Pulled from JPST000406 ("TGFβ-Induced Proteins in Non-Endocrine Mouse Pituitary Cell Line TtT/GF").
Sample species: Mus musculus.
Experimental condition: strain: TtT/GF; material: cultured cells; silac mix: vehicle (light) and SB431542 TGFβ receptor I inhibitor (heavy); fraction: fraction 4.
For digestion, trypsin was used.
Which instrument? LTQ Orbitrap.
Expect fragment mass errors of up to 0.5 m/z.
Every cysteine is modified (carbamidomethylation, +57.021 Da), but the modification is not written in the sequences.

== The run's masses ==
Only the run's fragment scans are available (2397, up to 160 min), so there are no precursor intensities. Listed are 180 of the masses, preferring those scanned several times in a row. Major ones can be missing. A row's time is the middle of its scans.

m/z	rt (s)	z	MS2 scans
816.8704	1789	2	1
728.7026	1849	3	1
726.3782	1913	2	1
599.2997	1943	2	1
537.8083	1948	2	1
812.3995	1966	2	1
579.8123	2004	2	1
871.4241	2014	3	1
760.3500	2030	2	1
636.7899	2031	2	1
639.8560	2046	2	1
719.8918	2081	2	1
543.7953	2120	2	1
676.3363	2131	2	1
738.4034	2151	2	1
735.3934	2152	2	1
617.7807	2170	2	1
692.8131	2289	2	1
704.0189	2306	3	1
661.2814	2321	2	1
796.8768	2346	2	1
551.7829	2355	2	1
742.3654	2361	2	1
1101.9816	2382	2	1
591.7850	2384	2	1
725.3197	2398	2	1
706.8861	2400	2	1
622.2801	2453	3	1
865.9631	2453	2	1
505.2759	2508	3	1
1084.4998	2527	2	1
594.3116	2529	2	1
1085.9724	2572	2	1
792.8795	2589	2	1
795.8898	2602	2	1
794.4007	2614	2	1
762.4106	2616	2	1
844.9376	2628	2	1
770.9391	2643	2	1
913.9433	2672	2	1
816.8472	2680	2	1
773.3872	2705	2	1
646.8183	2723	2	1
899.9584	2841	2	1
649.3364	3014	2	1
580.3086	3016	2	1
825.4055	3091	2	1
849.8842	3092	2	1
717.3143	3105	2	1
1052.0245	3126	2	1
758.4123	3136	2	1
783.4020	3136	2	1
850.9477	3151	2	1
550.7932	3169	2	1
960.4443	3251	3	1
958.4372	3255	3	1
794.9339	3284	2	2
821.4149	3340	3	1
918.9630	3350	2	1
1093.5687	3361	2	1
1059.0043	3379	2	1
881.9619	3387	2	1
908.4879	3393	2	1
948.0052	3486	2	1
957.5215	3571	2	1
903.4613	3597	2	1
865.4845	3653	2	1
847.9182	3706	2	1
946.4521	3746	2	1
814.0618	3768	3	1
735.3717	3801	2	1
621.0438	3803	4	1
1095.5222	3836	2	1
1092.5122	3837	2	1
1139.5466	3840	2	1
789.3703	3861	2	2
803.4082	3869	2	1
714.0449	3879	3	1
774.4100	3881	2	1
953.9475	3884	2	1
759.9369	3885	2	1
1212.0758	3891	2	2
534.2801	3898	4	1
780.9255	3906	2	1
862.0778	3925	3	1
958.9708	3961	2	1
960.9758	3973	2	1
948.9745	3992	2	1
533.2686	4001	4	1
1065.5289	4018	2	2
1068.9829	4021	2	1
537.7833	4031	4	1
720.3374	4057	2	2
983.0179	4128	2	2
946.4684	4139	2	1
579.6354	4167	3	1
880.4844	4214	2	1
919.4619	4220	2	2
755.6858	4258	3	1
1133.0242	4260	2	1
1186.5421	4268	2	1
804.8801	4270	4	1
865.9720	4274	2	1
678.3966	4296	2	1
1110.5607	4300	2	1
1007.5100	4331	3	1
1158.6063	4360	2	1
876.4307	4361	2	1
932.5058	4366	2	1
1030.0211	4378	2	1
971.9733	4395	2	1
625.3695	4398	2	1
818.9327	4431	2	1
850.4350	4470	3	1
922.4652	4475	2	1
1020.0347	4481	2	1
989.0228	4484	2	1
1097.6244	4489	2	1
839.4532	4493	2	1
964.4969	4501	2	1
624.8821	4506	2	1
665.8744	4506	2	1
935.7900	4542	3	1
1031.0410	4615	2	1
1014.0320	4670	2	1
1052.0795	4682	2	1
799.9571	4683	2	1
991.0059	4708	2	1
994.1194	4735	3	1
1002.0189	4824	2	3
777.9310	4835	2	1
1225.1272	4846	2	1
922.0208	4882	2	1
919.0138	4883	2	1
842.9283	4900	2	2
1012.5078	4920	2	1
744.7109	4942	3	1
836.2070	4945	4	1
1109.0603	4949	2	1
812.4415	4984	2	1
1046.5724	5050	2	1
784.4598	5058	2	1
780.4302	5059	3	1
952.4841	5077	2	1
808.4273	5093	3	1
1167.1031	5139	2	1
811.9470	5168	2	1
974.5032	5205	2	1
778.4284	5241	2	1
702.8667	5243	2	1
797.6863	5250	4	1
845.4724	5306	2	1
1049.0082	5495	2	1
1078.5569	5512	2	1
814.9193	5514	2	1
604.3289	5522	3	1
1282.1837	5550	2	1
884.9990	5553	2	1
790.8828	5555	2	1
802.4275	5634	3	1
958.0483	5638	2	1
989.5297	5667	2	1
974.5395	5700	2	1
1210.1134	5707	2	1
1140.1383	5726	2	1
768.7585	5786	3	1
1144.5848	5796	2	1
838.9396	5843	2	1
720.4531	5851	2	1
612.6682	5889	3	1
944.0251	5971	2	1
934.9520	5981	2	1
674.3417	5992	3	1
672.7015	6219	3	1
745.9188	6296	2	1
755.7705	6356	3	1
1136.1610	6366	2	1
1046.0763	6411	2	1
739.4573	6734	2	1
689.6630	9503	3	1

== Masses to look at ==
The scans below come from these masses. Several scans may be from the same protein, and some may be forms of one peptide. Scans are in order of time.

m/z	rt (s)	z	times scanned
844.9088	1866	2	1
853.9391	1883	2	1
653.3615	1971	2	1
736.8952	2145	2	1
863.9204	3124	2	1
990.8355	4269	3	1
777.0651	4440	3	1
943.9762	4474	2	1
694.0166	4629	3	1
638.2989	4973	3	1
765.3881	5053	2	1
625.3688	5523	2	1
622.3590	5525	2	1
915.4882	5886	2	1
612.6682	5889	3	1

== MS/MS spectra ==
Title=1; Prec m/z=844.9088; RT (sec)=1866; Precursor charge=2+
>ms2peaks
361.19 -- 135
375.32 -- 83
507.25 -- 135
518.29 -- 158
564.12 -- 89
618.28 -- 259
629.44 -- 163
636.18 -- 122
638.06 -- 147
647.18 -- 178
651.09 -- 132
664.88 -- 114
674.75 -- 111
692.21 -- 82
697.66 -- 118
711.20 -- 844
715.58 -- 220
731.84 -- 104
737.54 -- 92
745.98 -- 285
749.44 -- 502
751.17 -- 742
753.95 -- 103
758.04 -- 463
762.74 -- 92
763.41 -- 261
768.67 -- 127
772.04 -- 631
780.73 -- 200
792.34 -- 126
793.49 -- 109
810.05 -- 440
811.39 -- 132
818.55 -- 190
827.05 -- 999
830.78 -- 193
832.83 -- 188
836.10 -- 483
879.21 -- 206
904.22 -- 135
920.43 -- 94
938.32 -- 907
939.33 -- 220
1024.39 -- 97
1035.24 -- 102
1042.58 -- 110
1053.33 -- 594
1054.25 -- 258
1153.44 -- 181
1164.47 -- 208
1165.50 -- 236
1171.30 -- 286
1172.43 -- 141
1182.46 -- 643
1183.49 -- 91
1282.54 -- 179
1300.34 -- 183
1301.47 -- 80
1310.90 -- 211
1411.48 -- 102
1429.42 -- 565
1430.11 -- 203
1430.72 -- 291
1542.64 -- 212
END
Marked peaks: 507.25 b4 | 518.29 y4 or y8-18^2 | 618.28 b5-18 | 636.18 b5 | 647.18 y5 | 751.17 b6 | 763.41 y12^2 | 772.04 b12^2 | 810.05 y6 | 836.10 precursor-18^2 | 879.21 b7 | 938.32 y7 | 939.33 y7 13C | 1024.39 b8-18 | 1053.33 y8 | 1054.25 y8 13C | 1153.44 b9-18 | 1164.47 y9-18 | 1171.30 b9 | 1172.43 b9 13C | 1182.46 y9 | 1183.49 y9 13C | 1282.54 b10-18 | 1300.34 b10 | 1301.47 b10 13C | 1411.48 b11-18 | 1429.42 b11 | 1542.64 b12
Putative peptide: YSQKEDKYEEEIK, probability 99%
Source protein: Tropomyosin alpha-1 chain (Tpm1, P58771) (or a close relative)

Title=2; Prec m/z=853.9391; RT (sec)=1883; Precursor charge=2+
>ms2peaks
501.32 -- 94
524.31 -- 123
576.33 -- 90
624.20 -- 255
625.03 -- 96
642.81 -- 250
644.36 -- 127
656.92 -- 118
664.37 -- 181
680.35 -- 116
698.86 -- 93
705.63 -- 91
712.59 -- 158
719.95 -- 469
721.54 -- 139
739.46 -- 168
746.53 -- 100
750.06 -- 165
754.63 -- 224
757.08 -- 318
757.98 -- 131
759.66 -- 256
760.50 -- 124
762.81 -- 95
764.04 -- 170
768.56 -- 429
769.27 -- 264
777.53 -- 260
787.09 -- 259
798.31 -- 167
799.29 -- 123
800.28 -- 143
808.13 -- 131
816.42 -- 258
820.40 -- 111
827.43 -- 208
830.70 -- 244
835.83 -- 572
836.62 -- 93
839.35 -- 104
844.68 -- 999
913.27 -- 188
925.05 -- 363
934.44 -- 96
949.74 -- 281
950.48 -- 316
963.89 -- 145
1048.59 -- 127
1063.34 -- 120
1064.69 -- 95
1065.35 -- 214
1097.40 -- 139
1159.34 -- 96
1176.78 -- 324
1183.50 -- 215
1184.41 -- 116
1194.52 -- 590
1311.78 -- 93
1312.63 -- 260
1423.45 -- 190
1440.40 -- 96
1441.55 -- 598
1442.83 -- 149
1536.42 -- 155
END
Marked peaks: 524.31 y4 | 624.20 b5-18 | 625.03 b5-18 13C | 719.95 y11-18^2 | 757.08 b6 | 757.98 b6 13C | 798.31 y6-18 | 816.42 y6 | 844.68 precursor-18^2 | 950.48 y7 | 1065.35 y8 | 1183.50 b9 | 1184.41 b9 13C | 1194.52 y9 | 1312.63 b10 | 1441.55 b11
Putative peptide: YSQK(+6)EDK(+6)YEEEIK(+6), probability 99%
Source protein: Tropomyosin alpha-1 chain (Tpm1, P58771) (or a close relative)

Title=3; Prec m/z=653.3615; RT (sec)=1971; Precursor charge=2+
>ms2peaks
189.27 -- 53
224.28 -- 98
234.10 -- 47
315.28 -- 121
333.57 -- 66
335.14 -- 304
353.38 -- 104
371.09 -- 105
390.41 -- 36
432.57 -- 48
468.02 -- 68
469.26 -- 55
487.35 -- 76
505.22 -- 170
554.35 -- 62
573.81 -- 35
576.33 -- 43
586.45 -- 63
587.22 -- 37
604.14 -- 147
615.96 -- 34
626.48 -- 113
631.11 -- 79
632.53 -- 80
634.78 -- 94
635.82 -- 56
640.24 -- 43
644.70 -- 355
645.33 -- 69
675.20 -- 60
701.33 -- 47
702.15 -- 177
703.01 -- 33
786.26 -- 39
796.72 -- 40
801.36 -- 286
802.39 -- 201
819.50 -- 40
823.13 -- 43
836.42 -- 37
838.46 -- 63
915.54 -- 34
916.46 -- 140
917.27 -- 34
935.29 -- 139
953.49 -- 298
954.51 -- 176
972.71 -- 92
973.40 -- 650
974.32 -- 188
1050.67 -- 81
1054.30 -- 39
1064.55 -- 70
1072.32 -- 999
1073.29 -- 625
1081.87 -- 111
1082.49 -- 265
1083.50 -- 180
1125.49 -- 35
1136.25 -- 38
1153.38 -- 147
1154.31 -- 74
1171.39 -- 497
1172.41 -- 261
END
Marked peaks: 224.28 y2 | 234.10 b2 | 315.28 b3-18 | 335.14 y3-18 | 353.38 y3 | 468.02 y4 | 505.22 b5 | 576.33 a6 | 604.14 b6 | 631.11 y5 | 644.70 precursor-18^2 | 675.20 b7 | 702.15 y6 | 703.01 y6 13C | 801.36 y7 | 838.46 b8 | 916.46 y8 | 917.27 y8 13C | 935.29 b9-18 | 953.49 b9 | 954.51 b9 13C | 973.40 y9 | 974.32 y9 13C | 1064.55 b10-18 | 1072.32 y10 | 1073.29 y10 13C | 1082.49 b10 | 1083.50 b10 13C | 1125.49 a11 | 1153.38 b11 | 1154.31 b11 13C | 1171.39 y11 | 1172.41 y11 13C
Putative peptide: K(+6)VVGDVAYDEAK(+6), probability 99%
Source protein: C-1-tetrahydrofolate synthase, cytoplasmic (Mthfd1, Q922D8)

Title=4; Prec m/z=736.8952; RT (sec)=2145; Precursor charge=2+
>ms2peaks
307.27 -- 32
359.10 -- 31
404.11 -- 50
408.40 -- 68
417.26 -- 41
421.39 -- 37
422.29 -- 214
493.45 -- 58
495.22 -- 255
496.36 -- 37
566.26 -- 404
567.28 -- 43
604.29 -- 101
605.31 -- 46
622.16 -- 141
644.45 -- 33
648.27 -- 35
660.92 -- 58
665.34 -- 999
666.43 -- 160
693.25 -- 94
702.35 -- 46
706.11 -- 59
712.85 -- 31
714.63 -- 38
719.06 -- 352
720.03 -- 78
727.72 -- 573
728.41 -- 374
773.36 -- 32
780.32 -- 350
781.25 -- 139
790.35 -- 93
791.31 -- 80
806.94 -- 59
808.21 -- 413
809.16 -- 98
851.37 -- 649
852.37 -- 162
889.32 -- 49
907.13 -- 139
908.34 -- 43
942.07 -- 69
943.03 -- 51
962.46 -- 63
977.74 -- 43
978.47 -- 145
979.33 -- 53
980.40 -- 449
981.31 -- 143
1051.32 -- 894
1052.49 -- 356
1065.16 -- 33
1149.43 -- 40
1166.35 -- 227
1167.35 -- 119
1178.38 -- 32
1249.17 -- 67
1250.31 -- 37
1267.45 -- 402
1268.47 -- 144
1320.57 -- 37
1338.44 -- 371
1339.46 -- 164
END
Marked peaks: 307.27 b3 | 404.11 b4-18 | 408.40 y3 | 422.29 b4 | 495.22 y4 | 496.36 y4 13C | 566.26 y5 | 567.28 y5 13C | 604.29 b6-18 | 622.16 b6 | 648.27 y6-17 | 665.34 y6 | 666.43 y6 13C | 693.25 b7 | 727.72 precursor-18^2 | 780.32 y7 | 781.25 y7 13C | 790.35 b8-18 | 808.21 b8 | 809.16 b8 13C | 851.37 y8 | 852.37 y8 13C | 889.32 b9-18 | 907.13 b9 | 962.46 y9-18 | 978.47 b10 | 979.33 b10 13C | 980.40 y9 | 981.31 y9 13C | 1051.32 y10 | 1052.49 y10 13C | 1149.43 y11-17 | 1166.35 y11 | 1167.35 y11 13C | 1178.38 b12 | 1267.45 y12 | 1268.47 y12 13C | 1320.57 y13-18 | 1338.44 y13 | 1339.46 y13 13C
Putative peptide: K(+6)ATDAEADVASLNR(+6), probability 99%
Source protein: Tropomyosin alpha-1 chain (Tpm1, P58771) (or a close relative)

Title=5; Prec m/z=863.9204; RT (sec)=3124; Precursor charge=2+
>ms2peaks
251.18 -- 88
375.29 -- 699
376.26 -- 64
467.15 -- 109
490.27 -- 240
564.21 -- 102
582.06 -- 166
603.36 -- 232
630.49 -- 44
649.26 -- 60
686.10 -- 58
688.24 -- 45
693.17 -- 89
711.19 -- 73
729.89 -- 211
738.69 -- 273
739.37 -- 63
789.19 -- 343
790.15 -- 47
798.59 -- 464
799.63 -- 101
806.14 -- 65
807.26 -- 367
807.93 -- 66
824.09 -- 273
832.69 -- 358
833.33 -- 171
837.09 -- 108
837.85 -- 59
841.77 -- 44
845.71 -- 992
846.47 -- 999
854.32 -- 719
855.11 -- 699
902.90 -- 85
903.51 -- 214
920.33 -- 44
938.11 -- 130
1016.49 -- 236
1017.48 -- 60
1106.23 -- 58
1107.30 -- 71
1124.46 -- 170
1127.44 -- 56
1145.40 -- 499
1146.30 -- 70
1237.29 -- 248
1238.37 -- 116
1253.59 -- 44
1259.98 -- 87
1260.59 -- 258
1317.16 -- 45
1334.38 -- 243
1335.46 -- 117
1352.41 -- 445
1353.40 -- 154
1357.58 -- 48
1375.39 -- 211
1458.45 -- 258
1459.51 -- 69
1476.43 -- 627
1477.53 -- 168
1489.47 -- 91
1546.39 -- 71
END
Marked peaks: 251.18 b2 | 375.29 y3 | 376.26 y3 13C | 467.15 b4 | 490.27 y4 | 564.21 b5-18 or y9-18^2 | 582.06 b5 | 603.36 y5 | 630.49 y10^2 | 688.24 y11^2 | 693.17 b6-18 | 711.19 b6 | 729.89 y12-18^2 | 738.69 y12^2 | 789.19 y6 | 790.15 y6 13C | 806.14 b7-18 | 807.26 y13^2 | 824.09 b7 | 903.51 y7 | 920.33 b8-18 | 938.11 b8 | 1016.49 y8 | 1017.48 y8 13C | 1106.23 b9-18 | 1107.30 b9-17 | 1124.46 b9 | 1127.44 y9-18 | 1145.40 y9 | 1146.30 y9 13C | 1237.29 b10 | 1238.37 b10 13C | 1260.59 y10 | 1334.38 b11-18 | 1352.41 b11 | 1353.40 b11 13C | 1357.58 y11-18 | 1375.39 y11 | 1458.45 y12-18 | 1476.43 y12 | 1477.53 y12 13C | 1489.47 b12 | 1546.39 b13
Putative peptide: LHTDDELNWLDHGR(+6), probability 99%
Source protein: Talin-1 (Tln1, P26039)

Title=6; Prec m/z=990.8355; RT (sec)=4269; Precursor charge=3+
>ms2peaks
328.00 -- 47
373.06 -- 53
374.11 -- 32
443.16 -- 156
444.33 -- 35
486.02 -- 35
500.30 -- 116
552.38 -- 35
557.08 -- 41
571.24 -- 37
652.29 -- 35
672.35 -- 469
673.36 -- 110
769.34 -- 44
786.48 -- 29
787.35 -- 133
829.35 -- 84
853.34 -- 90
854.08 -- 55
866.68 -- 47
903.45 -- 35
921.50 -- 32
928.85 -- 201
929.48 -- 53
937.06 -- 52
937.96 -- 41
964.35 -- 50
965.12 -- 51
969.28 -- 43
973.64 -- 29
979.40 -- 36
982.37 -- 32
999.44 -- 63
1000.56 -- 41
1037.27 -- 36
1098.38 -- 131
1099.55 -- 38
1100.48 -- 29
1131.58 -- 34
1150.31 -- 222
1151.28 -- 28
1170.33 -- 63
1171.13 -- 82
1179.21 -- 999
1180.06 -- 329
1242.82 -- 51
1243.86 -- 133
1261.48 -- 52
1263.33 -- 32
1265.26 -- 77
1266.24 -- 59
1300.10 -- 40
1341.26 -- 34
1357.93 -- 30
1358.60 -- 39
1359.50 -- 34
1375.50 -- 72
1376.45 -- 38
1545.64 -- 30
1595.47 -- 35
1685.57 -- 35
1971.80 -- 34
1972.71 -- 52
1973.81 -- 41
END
Marked peaks: 373.06 b3 | 443.16 y4 | 444.33 y4 13C | 486.02 b4 | 500.30 y9^2 | 571.24 y5 | 672.35 y6 | 673.36 y6 13C | 769.34 y7-18 | 786.48 y22^3 | 787.35 y7 | 829.35 y23^3 | 853.34 y15^2 | 921.50 b9-17 | 928.85 y25^3 | 937.06 b17^2 | 982.37 y9-17 | 999.44 y9 | 1000.56 y9 13C | 1098.38 y10 | 1099.55 y10 13C | 1150.31 b21^2 | 1179.21 y22^2 | 1261.48 y11 | 1358.60 y12-17 | 1359.50 y12-17 13C | 1375.50 y12 | 1376.45 y12 13C | 1545.64 y14 | 1971.80 b18
Putative peptide: GEWIKPGAVVIDCGINYVPDDTKPNGR, probability 99%
Source protein: C-1-tetrahydrofolate synthase, cytoplasmic (Mthfd1, Q922D8)

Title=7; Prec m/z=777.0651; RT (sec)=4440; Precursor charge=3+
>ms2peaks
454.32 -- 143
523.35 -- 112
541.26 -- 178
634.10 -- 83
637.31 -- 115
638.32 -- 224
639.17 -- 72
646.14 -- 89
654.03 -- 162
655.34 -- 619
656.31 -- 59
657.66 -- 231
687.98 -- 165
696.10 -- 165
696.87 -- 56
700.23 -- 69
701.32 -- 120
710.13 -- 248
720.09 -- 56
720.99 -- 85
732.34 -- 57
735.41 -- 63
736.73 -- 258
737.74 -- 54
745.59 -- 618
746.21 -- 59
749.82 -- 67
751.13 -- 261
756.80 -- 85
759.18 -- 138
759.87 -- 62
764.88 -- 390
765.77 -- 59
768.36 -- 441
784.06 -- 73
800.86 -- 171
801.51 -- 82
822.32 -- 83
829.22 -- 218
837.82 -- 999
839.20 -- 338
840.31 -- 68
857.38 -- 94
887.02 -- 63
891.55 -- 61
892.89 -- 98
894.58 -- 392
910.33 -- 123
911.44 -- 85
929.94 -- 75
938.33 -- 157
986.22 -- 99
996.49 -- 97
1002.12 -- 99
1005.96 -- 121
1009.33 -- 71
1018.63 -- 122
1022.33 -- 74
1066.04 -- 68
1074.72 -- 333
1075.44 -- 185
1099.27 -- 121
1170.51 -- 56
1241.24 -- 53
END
Marked peaks: 454.32 y3 | 541.26 y4 | 637.31 y5-18 | 638.32 y5-17 | 639.17 y5-17 13C | 654.03 b12^2 or y12-18^2 | 655.34 y5 | 656.31 y5 13C | 701.32 b13-18^2 | 745.59 b14^2 | 768.36 y6 | 822.32 y7-17 | 837.82 b16^2 | 839.20 y7 | 840.31 y7 13C | 894.58 b17^2 | 910.33 y8 | 911.44 y8 13C | 938.33 b18^2 | 1018.63 b19^2 | 1066.04 b20-18^2 | 1074.72 b20^2
Putative peptide: DK(+6)APGQLECETAIAALNSCLR(+6), probability 99%
Source protein: Talin-1 (Tln1, P26039)

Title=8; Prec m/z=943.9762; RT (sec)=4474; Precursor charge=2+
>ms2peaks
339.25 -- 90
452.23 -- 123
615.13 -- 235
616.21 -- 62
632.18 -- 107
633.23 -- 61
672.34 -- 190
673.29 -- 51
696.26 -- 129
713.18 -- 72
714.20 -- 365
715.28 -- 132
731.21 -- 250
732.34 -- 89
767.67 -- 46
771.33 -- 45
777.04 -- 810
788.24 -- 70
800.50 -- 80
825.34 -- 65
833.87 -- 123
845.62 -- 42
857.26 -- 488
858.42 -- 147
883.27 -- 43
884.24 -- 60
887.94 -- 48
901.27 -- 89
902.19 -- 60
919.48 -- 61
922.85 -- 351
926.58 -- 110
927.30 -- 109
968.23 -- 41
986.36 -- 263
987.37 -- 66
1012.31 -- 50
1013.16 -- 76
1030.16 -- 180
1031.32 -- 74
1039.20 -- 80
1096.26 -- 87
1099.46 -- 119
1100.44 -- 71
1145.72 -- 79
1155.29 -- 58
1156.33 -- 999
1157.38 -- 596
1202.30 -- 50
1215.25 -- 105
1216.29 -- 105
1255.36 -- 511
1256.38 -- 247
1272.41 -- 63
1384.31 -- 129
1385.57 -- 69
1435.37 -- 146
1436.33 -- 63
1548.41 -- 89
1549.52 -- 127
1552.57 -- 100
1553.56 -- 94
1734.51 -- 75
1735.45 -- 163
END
Marked peaks: 339.25 y2 | 452.23 y3 | 615.13 y4 or b6-17 | 632.18 b6 | 672.34 y5 | 673.29 y5 13C | 713.18 b7-18 | 714.20 b7-17 | 715.28 b7-17 13C | 731.21 b7 | 732.34 b7 13C | 767.67 y14-18^2 | 777.04 y14^2 | 788.24 b8 | 833.87 y15^2 | 857.26 y7 | 858.42 y7 13C | 883.27 b9-18 | 884.24 b9-17 | 901.27 b9 | 902.19 b9 13C | 968.23 y8-18 | 986.36 y8 | 987.37 y8 13C | 1012.31 b10-18 | 1013.16 b10-17 | 1030.16 b10 | 1031.32 b10 13C | 1099.46 y9 | 1100.44 y9 13C | 1156.33 y10 | 1157.38 y10 13C | 1215.25 b12 | 1255.36 y11 | 1256.38 y11 13C | 1272.41 b13 | 1384.31 y12 | 1435.37 b14 | 1436.33 b14 13C | 1548.41 b15 | 1552.57 y14 | 1553.56 y14 13C | 1734.51 b16
Putative peptide: GYNPAEVGLEGQGYLWK(+6), probability 99%
Source protein: Translation initiation factor eIF2B subunit epsilon (Eif2b5, Q8CHW4)

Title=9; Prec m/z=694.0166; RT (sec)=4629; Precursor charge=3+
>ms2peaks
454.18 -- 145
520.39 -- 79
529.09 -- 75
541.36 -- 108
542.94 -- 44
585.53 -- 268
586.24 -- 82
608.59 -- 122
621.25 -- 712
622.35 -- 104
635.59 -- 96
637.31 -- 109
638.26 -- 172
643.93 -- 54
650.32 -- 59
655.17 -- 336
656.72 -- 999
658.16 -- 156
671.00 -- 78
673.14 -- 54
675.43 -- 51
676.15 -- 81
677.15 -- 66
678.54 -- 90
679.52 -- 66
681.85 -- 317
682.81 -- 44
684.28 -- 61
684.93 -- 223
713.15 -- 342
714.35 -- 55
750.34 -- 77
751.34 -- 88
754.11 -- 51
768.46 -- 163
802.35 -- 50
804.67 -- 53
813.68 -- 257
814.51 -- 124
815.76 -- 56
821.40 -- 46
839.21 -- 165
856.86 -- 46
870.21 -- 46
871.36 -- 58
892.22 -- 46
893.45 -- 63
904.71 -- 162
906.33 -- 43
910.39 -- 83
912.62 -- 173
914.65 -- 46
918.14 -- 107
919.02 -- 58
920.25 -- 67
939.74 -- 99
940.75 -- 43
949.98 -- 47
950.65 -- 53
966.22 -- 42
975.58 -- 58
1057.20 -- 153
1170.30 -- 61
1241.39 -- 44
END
Relative to scan 7, the neutral mass is about 249.15 Da lighter. Recurring here: that scan's y3, y4, y5, y6, y7 and y8. Moved by the same mass, divided by the ion's charge: scan 7's b14^2 to 621.25 (b12^2 here), b16^2 to 713.15 (b14^2 here), b18^2 to 813.68 (b16^2 here).
Marked peaks: 454.18 y3 | 529.09 b10^2 | 541.36 y4 | 585.53 b11^2 | 621.25 b12^2 | 637.31 y5-18 | 638.26 y5-17 | 655.17 y5 | 656.72 b13^2 | 713.15 b14^2 | 750.34 y6-18 | 751.34 y6-17 | 768.46 y6 | 813.68 b16^2 | 821.40 y7-18 | 839.21 y7 | 910.39 y8 | 1057.20 b10 | 1170.30 b11 | 1241.39 b12
Putative peptide: APGQLECETAIAALNSCLR(+6), probability 90%
Source protein: Talin-1 (Tln1, P26039)

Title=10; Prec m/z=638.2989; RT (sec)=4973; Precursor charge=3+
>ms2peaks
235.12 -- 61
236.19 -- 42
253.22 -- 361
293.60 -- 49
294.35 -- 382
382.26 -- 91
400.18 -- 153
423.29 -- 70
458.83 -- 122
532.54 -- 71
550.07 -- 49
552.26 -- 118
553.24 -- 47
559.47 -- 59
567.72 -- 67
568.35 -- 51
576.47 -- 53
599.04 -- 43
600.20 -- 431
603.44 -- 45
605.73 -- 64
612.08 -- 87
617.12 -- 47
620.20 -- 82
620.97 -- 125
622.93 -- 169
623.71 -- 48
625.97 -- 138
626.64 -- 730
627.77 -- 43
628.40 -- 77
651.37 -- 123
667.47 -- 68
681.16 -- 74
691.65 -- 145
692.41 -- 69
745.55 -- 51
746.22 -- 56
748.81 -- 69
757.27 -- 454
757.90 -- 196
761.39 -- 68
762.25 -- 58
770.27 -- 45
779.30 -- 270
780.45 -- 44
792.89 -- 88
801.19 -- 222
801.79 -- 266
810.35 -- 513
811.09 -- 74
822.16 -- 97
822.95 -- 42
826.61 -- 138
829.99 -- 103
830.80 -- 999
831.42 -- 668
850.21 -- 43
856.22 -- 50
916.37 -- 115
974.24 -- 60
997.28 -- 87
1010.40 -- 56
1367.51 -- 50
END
Marked peaks: 235.12 b2-18 | 253.22 b2 | 294.35 y2 | 382.26 b3-18 | 400.18 b3 | 423.29 y3 | 458.83 y7^2 | 532.54 y8^2 | 552.26 y4 | 553.24 y4 13C | 567.72 b9^2 | 600.20 y14^3 | 605.73 y9^2 | 622.93 b10-18^2 | 651.37 y5 | 691.65 y11^2 | 757.27 y12^2 | 761.39 y6-18 | 779.30 y6 | 780.45 y6 13C | 801.19 b13-18^2 | 810.35 b13^2 | 830.80 y13^2 | 850.21 b7 | 916.37 y7 | 997.28 b8
Putative peptide: DHFMDGFFHQVEEIR(+6), probability 99%
Source protein: Syntaxin-2 (Stx2, Q00262)

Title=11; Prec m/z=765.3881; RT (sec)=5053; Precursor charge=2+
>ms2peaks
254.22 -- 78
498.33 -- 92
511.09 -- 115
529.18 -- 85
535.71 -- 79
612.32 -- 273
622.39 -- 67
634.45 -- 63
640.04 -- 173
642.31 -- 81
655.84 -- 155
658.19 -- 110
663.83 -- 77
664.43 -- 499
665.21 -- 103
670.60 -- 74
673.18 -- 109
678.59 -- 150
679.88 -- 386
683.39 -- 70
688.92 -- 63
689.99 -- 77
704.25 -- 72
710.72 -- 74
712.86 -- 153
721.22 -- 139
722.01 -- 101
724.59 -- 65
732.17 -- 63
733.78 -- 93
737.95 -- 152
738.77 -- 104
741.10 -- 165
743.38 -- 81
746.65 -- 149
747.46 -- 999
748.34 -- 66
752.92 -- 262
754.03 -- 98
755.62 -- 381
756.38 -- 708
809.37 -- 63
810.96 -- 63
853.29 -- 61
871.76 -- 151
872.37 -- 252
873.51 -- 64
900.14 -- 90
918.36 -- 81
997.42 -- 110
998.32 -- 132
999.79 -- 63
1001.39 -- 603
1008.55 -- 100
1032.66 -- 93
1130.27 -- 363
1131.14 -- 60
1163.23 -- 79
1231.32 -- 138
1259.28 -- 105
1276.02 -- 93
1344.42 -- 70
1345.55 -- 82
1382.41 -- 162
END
Marked peaks: 254.22 y2 | 498.33 y4 | 511.09 b5-18 | 529.18 b5 | 612.32 y5 | 640.04 b6-18 | 658.19 b6 | 664.43 y11-18^2 | 673.18 y11^2 | 712.86 y12-18^2 | 756.38 precursor-18^2 | 872.37 y7 | 873.51 y7 13C | 900.14 b8-18 | 918.36 b8 | 1001.39 y8 | 1130.27 y9 | 1131.14 y9 13C | 1163.23 b10 | 1231.32 y10 | 1345.55 y11
Putative peptide: SPNTEEIFNMLTK(+6), probability 99%
Source protein: Transcription elongation factor SPT6 (Supt6h, Q62383)

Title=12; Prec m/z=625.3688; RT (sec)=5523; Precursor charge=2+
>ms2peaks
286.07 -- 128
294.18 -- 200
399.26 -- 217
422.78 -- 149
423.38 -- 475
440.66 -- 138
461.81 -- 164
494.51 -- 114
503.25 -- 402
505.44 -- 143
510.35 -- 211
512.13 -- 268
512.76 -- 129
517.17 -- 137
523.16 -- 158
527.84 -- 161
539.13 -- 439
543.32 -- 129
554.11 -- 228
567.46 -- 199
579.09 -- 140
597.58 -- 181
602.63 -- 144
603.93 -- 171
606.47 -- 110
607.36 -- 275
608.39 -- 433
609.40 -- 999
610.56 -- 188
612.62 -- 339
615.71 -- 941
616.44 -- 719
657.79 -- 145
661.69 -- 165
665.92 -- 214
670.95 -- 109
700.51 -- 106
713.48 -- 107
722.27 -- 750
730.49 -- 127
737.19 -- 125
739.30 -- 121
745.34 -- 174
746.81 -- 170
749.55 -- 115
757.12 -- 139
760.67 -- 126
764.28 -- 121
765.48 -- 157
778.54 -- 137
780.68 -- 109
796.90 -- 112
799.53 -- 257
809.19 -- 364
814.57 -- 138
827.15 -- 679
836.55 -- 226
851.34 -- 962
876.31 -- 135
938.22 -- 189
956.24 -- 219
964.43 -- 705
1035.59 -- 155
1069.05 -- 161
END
Marked peaks: 286.07 b3 | 294.18 y2 | 399.26 b4 | 423.38 y3 | 539.13 y8^2 | 609.40 y4 | 610.56 y4 13C | 616.44 precursor-18^2 | 722.27 y5 | 827.15 b7 | 851.34 y6 | 956.24 b8 | 964.43 y7
Putative peptide: TALLELWELR(+6), probability 99%
Source protein: Spectrin alpha chain, non-erythrocytic 1 (Sptan1, P16546)

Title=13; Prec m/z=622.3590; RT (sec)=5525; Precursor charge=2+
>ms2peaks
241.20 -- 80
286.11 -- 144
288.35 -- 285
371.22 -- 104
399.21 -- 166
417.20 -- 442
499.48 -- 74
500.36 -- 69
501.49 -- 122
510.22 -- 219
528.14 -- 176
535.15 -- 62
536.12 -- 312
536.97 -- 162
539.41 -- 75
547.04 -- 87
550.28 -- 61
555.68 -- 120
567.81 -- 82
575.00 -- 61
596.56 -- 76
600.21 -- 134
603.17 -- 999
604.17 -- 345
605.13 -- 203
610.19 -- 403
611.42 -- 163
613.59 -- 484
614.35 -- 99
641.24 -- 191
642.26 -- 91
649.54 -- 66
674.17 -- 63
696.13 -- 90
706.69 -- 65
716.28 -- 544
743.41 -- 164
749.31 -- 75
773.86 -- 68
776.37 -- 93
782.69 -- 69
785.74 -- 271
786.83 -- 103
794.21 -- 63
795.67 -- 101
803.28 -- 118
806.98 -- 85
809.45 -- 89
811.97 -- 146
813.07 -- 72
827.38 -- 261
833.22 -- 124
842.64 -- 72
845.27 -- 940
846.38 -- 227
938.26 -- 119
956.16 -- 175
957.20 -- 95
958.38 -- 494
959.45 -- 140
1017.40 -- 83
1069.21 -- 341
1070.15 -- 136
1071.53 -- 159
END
Against scan 12, the neutral mass is about 6.02 Da lighter. Recurring here: that scan's b3, b4 and b7. Moved by the same mass: that scan's y3 to 417.20, y4 to 603.17, y5 to 716.28, y6 to 845.27, y7 to 958.38.
Marked peaks: 286.11 b3 | 371.22 a4 | 399.21 b4 | 417.20 y3 | 510.22 b5-18 | 528.14 b5 | 536.12 y8^2 | 603.17 y4 | 604.17 y4 13C | 613.59 precursor-18^2 | 641.24 b6 | 642.26 b6 13C | 716.28 y5 | 827.38 b7 | 845.27 y6 | 846.38 y6 13C | 938.26 b8-18 | 958.38 y7 | 959.45 y7 13C | 1071.53 y8
Putative peptide: TALLELWELR, probability 99%
Source protein: Spectrin alpha chain, non-erythrocytic 1 (Sptan1, P16546)

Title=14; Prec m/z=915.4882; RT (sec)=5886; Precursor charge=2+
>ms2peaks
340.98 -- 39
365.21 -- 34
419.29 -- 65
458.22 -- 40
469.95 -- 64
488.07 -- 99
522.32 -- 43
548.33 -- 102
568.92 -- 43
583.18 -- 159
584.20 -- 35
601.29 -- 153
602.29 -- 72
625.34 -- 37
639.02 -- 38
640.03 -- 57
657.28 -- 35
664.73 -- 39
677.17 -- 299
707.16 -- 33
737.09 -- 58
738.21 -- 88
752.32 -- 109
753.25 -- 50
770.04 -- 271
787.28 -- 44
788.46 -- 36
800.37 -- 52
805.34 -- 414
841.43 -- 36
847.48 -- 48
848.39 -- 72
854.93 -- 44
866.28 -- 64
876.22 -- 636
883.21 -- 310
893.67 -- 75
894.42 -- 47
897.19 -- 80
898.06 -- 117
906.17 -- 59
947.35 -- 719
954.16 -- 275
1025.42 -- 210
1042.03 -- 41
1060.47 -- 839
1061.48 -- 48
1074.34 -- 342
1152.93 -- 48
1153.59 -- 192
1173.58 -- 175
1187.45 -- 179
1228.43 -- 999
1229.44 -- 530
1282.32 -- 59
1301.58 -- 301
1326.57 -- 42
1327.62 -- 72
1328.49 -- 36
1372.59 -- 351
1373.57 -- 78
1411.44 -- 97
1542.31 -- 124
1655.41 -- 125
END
Marked peaks: 419.29 y3 | 458.22 b5 | 548.33 y4 | 639.02 b7-18 | 640.03 b7-17 | 657.28 b7 | 677.17 y5 | 752.32 b8-18 | 770.04 b8 | 787.28 y6-18 | 800.37 y15^2 | 805.34 y6 | 866.28 b9-17 | 876.22 y7 | 883.21 b9 | 947.35 y8 | 954.16 b10 | 1025.42 b11 | 1060.47 y9 | 1061.48 y9 13C | 1153.59 b12 | 1173.58 y10 | 1301.58 y11 | 1372.59 y12 | 1373.57 y12 13C | 1411.44 b14
Putative peptide: MVGGIAQIIAAQEEMLR, probability 99%
Source protein: Talin-1 (Tln1, P26039)

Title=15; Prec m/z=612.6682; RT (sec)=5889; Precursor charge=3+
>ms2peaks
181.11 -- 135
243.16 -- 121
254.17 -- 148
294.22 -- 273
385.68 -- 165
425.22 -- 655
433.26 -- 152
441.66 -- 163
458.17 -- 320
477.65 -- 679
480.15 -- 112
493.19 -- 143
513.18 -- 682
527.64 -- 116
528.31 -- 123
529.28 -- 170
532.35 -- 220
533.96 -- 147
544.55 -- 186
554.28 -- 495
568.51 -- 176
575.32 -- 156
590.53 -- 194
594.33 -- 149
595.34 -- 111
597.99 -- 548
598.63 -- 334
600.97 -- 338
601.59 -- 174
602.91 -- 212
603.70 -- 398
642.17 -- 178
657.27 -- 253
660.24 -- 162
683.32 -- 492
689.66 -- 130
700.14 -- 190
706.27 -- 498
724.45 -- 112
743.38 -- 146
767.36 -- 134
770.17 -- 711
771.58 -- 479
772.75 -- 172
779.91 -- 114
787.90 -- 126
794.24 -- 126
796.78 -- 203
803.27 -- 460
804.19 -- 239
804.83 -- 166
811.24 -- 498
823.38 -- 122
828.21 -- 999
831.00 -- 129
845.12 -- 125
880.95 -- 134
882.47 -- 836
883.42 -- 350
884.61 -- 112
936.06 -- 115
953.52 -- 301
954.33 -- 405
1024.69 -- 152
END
Relative to scan 14, this peptide measures about 6.02 Da heavier. The peaks in common include that scan's b5 and b7. Moved by the same mass: scan 14's y3 to 425.22, y4 to 554.28, y5 to 683.32, y6 to 811.24, y7 to 882.47.
Marked peaks: 181.11 y1 | 294.22 y2 | 385.68 b8^2 | 425.22 y3 | 458.17 b5 | 477.65 b10^2 or y8^2 | 513.18 b11^2 | 529.28 b6 | 533.96 y9^2 | 554.28 y4 | 568.51 b12-18^2 | 590.53 y10^2 | 657.27 b7 | 683.32 y5 | 706.27 b14^2 | 803.27 y15^2 | 811.24 y6 | 828.21 b16^2 | 882.47 y7 | 953.52 y8
Putative peptide: MVGGIAQIIAAQEEMLR(+6), probability 99%
Source protein: Talin-1 (Tln1, P26039)

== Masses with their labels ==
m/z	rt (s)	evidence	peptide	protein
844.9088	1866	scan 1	YSQKEDKYEEEIK	Tpm1 (or a close relative)
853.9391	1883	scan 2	YSQK(+6)EDK(+6)YEEEIK(+6)	Tpm1 (or a close relative)
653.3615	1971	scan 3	K(+6)VVGDVAYDEAK(+6)	Mthfd1
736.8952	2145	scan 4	K(+6)ATDAEADVASLNR(+6)	Tpm1 (or a close relative)
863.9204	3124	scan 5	LHTDDELNWLDHGR(+6)	Tln1
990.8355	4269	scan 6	GEWIKPGAVVIDCGINYVPDDTKPNGR	Mthfd1
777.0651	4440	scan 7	DK(+6)APGQLECETAIAALNSCLR(+6)	Tln1
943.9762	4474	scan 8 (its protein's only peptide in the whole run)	GYNPAEVGLEGQGYLWK(+6)	Eif2b5 (rests on one peptide)
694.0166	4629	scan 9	APGQLECETAIAALNSCLR(+6)	Tln1
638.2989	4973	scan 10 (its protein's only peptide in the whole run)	DHFMDGFFHQVEEIR(+6)	Stx2 (rests on one peptide)
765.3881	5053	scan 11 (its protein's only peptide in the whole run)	SPNTEEIFNMLTK(+6)	Supt6h (rests on one peptide)
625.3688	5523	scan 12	TALLELWELR(+6)	Sptan1
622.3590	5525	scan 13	TALLELWELR	Sptan1
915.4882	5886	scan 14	MVGGIAQIIAAQEEMLR	Tln1
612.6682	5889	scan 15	MVGGIAQIIAAQEEMLR(+6)	Tln1

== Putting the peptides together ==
- Scans 1, 2 and 4: 2 peptides of Tropomyosin alpha-1 chain (Tpm1, P58771). These scans cover residues 77-90 and 214-226 of its 284 residues. Each could also come from a close relative.
- Scans 3 and 6: 2 peptides of C-1-tetrahydrofolate synthase, cytoplasmic (Mthfd1, Q922D8). These scans cover residues 224-262 of its 935 residues.
- Scans 5, 7, 9, 14 and 15: 4 peptides of Talin-1 (Tln1, P26039). These scans cover residues 165-178, 1653-1673 and 2494-2510 of its 2541 residues.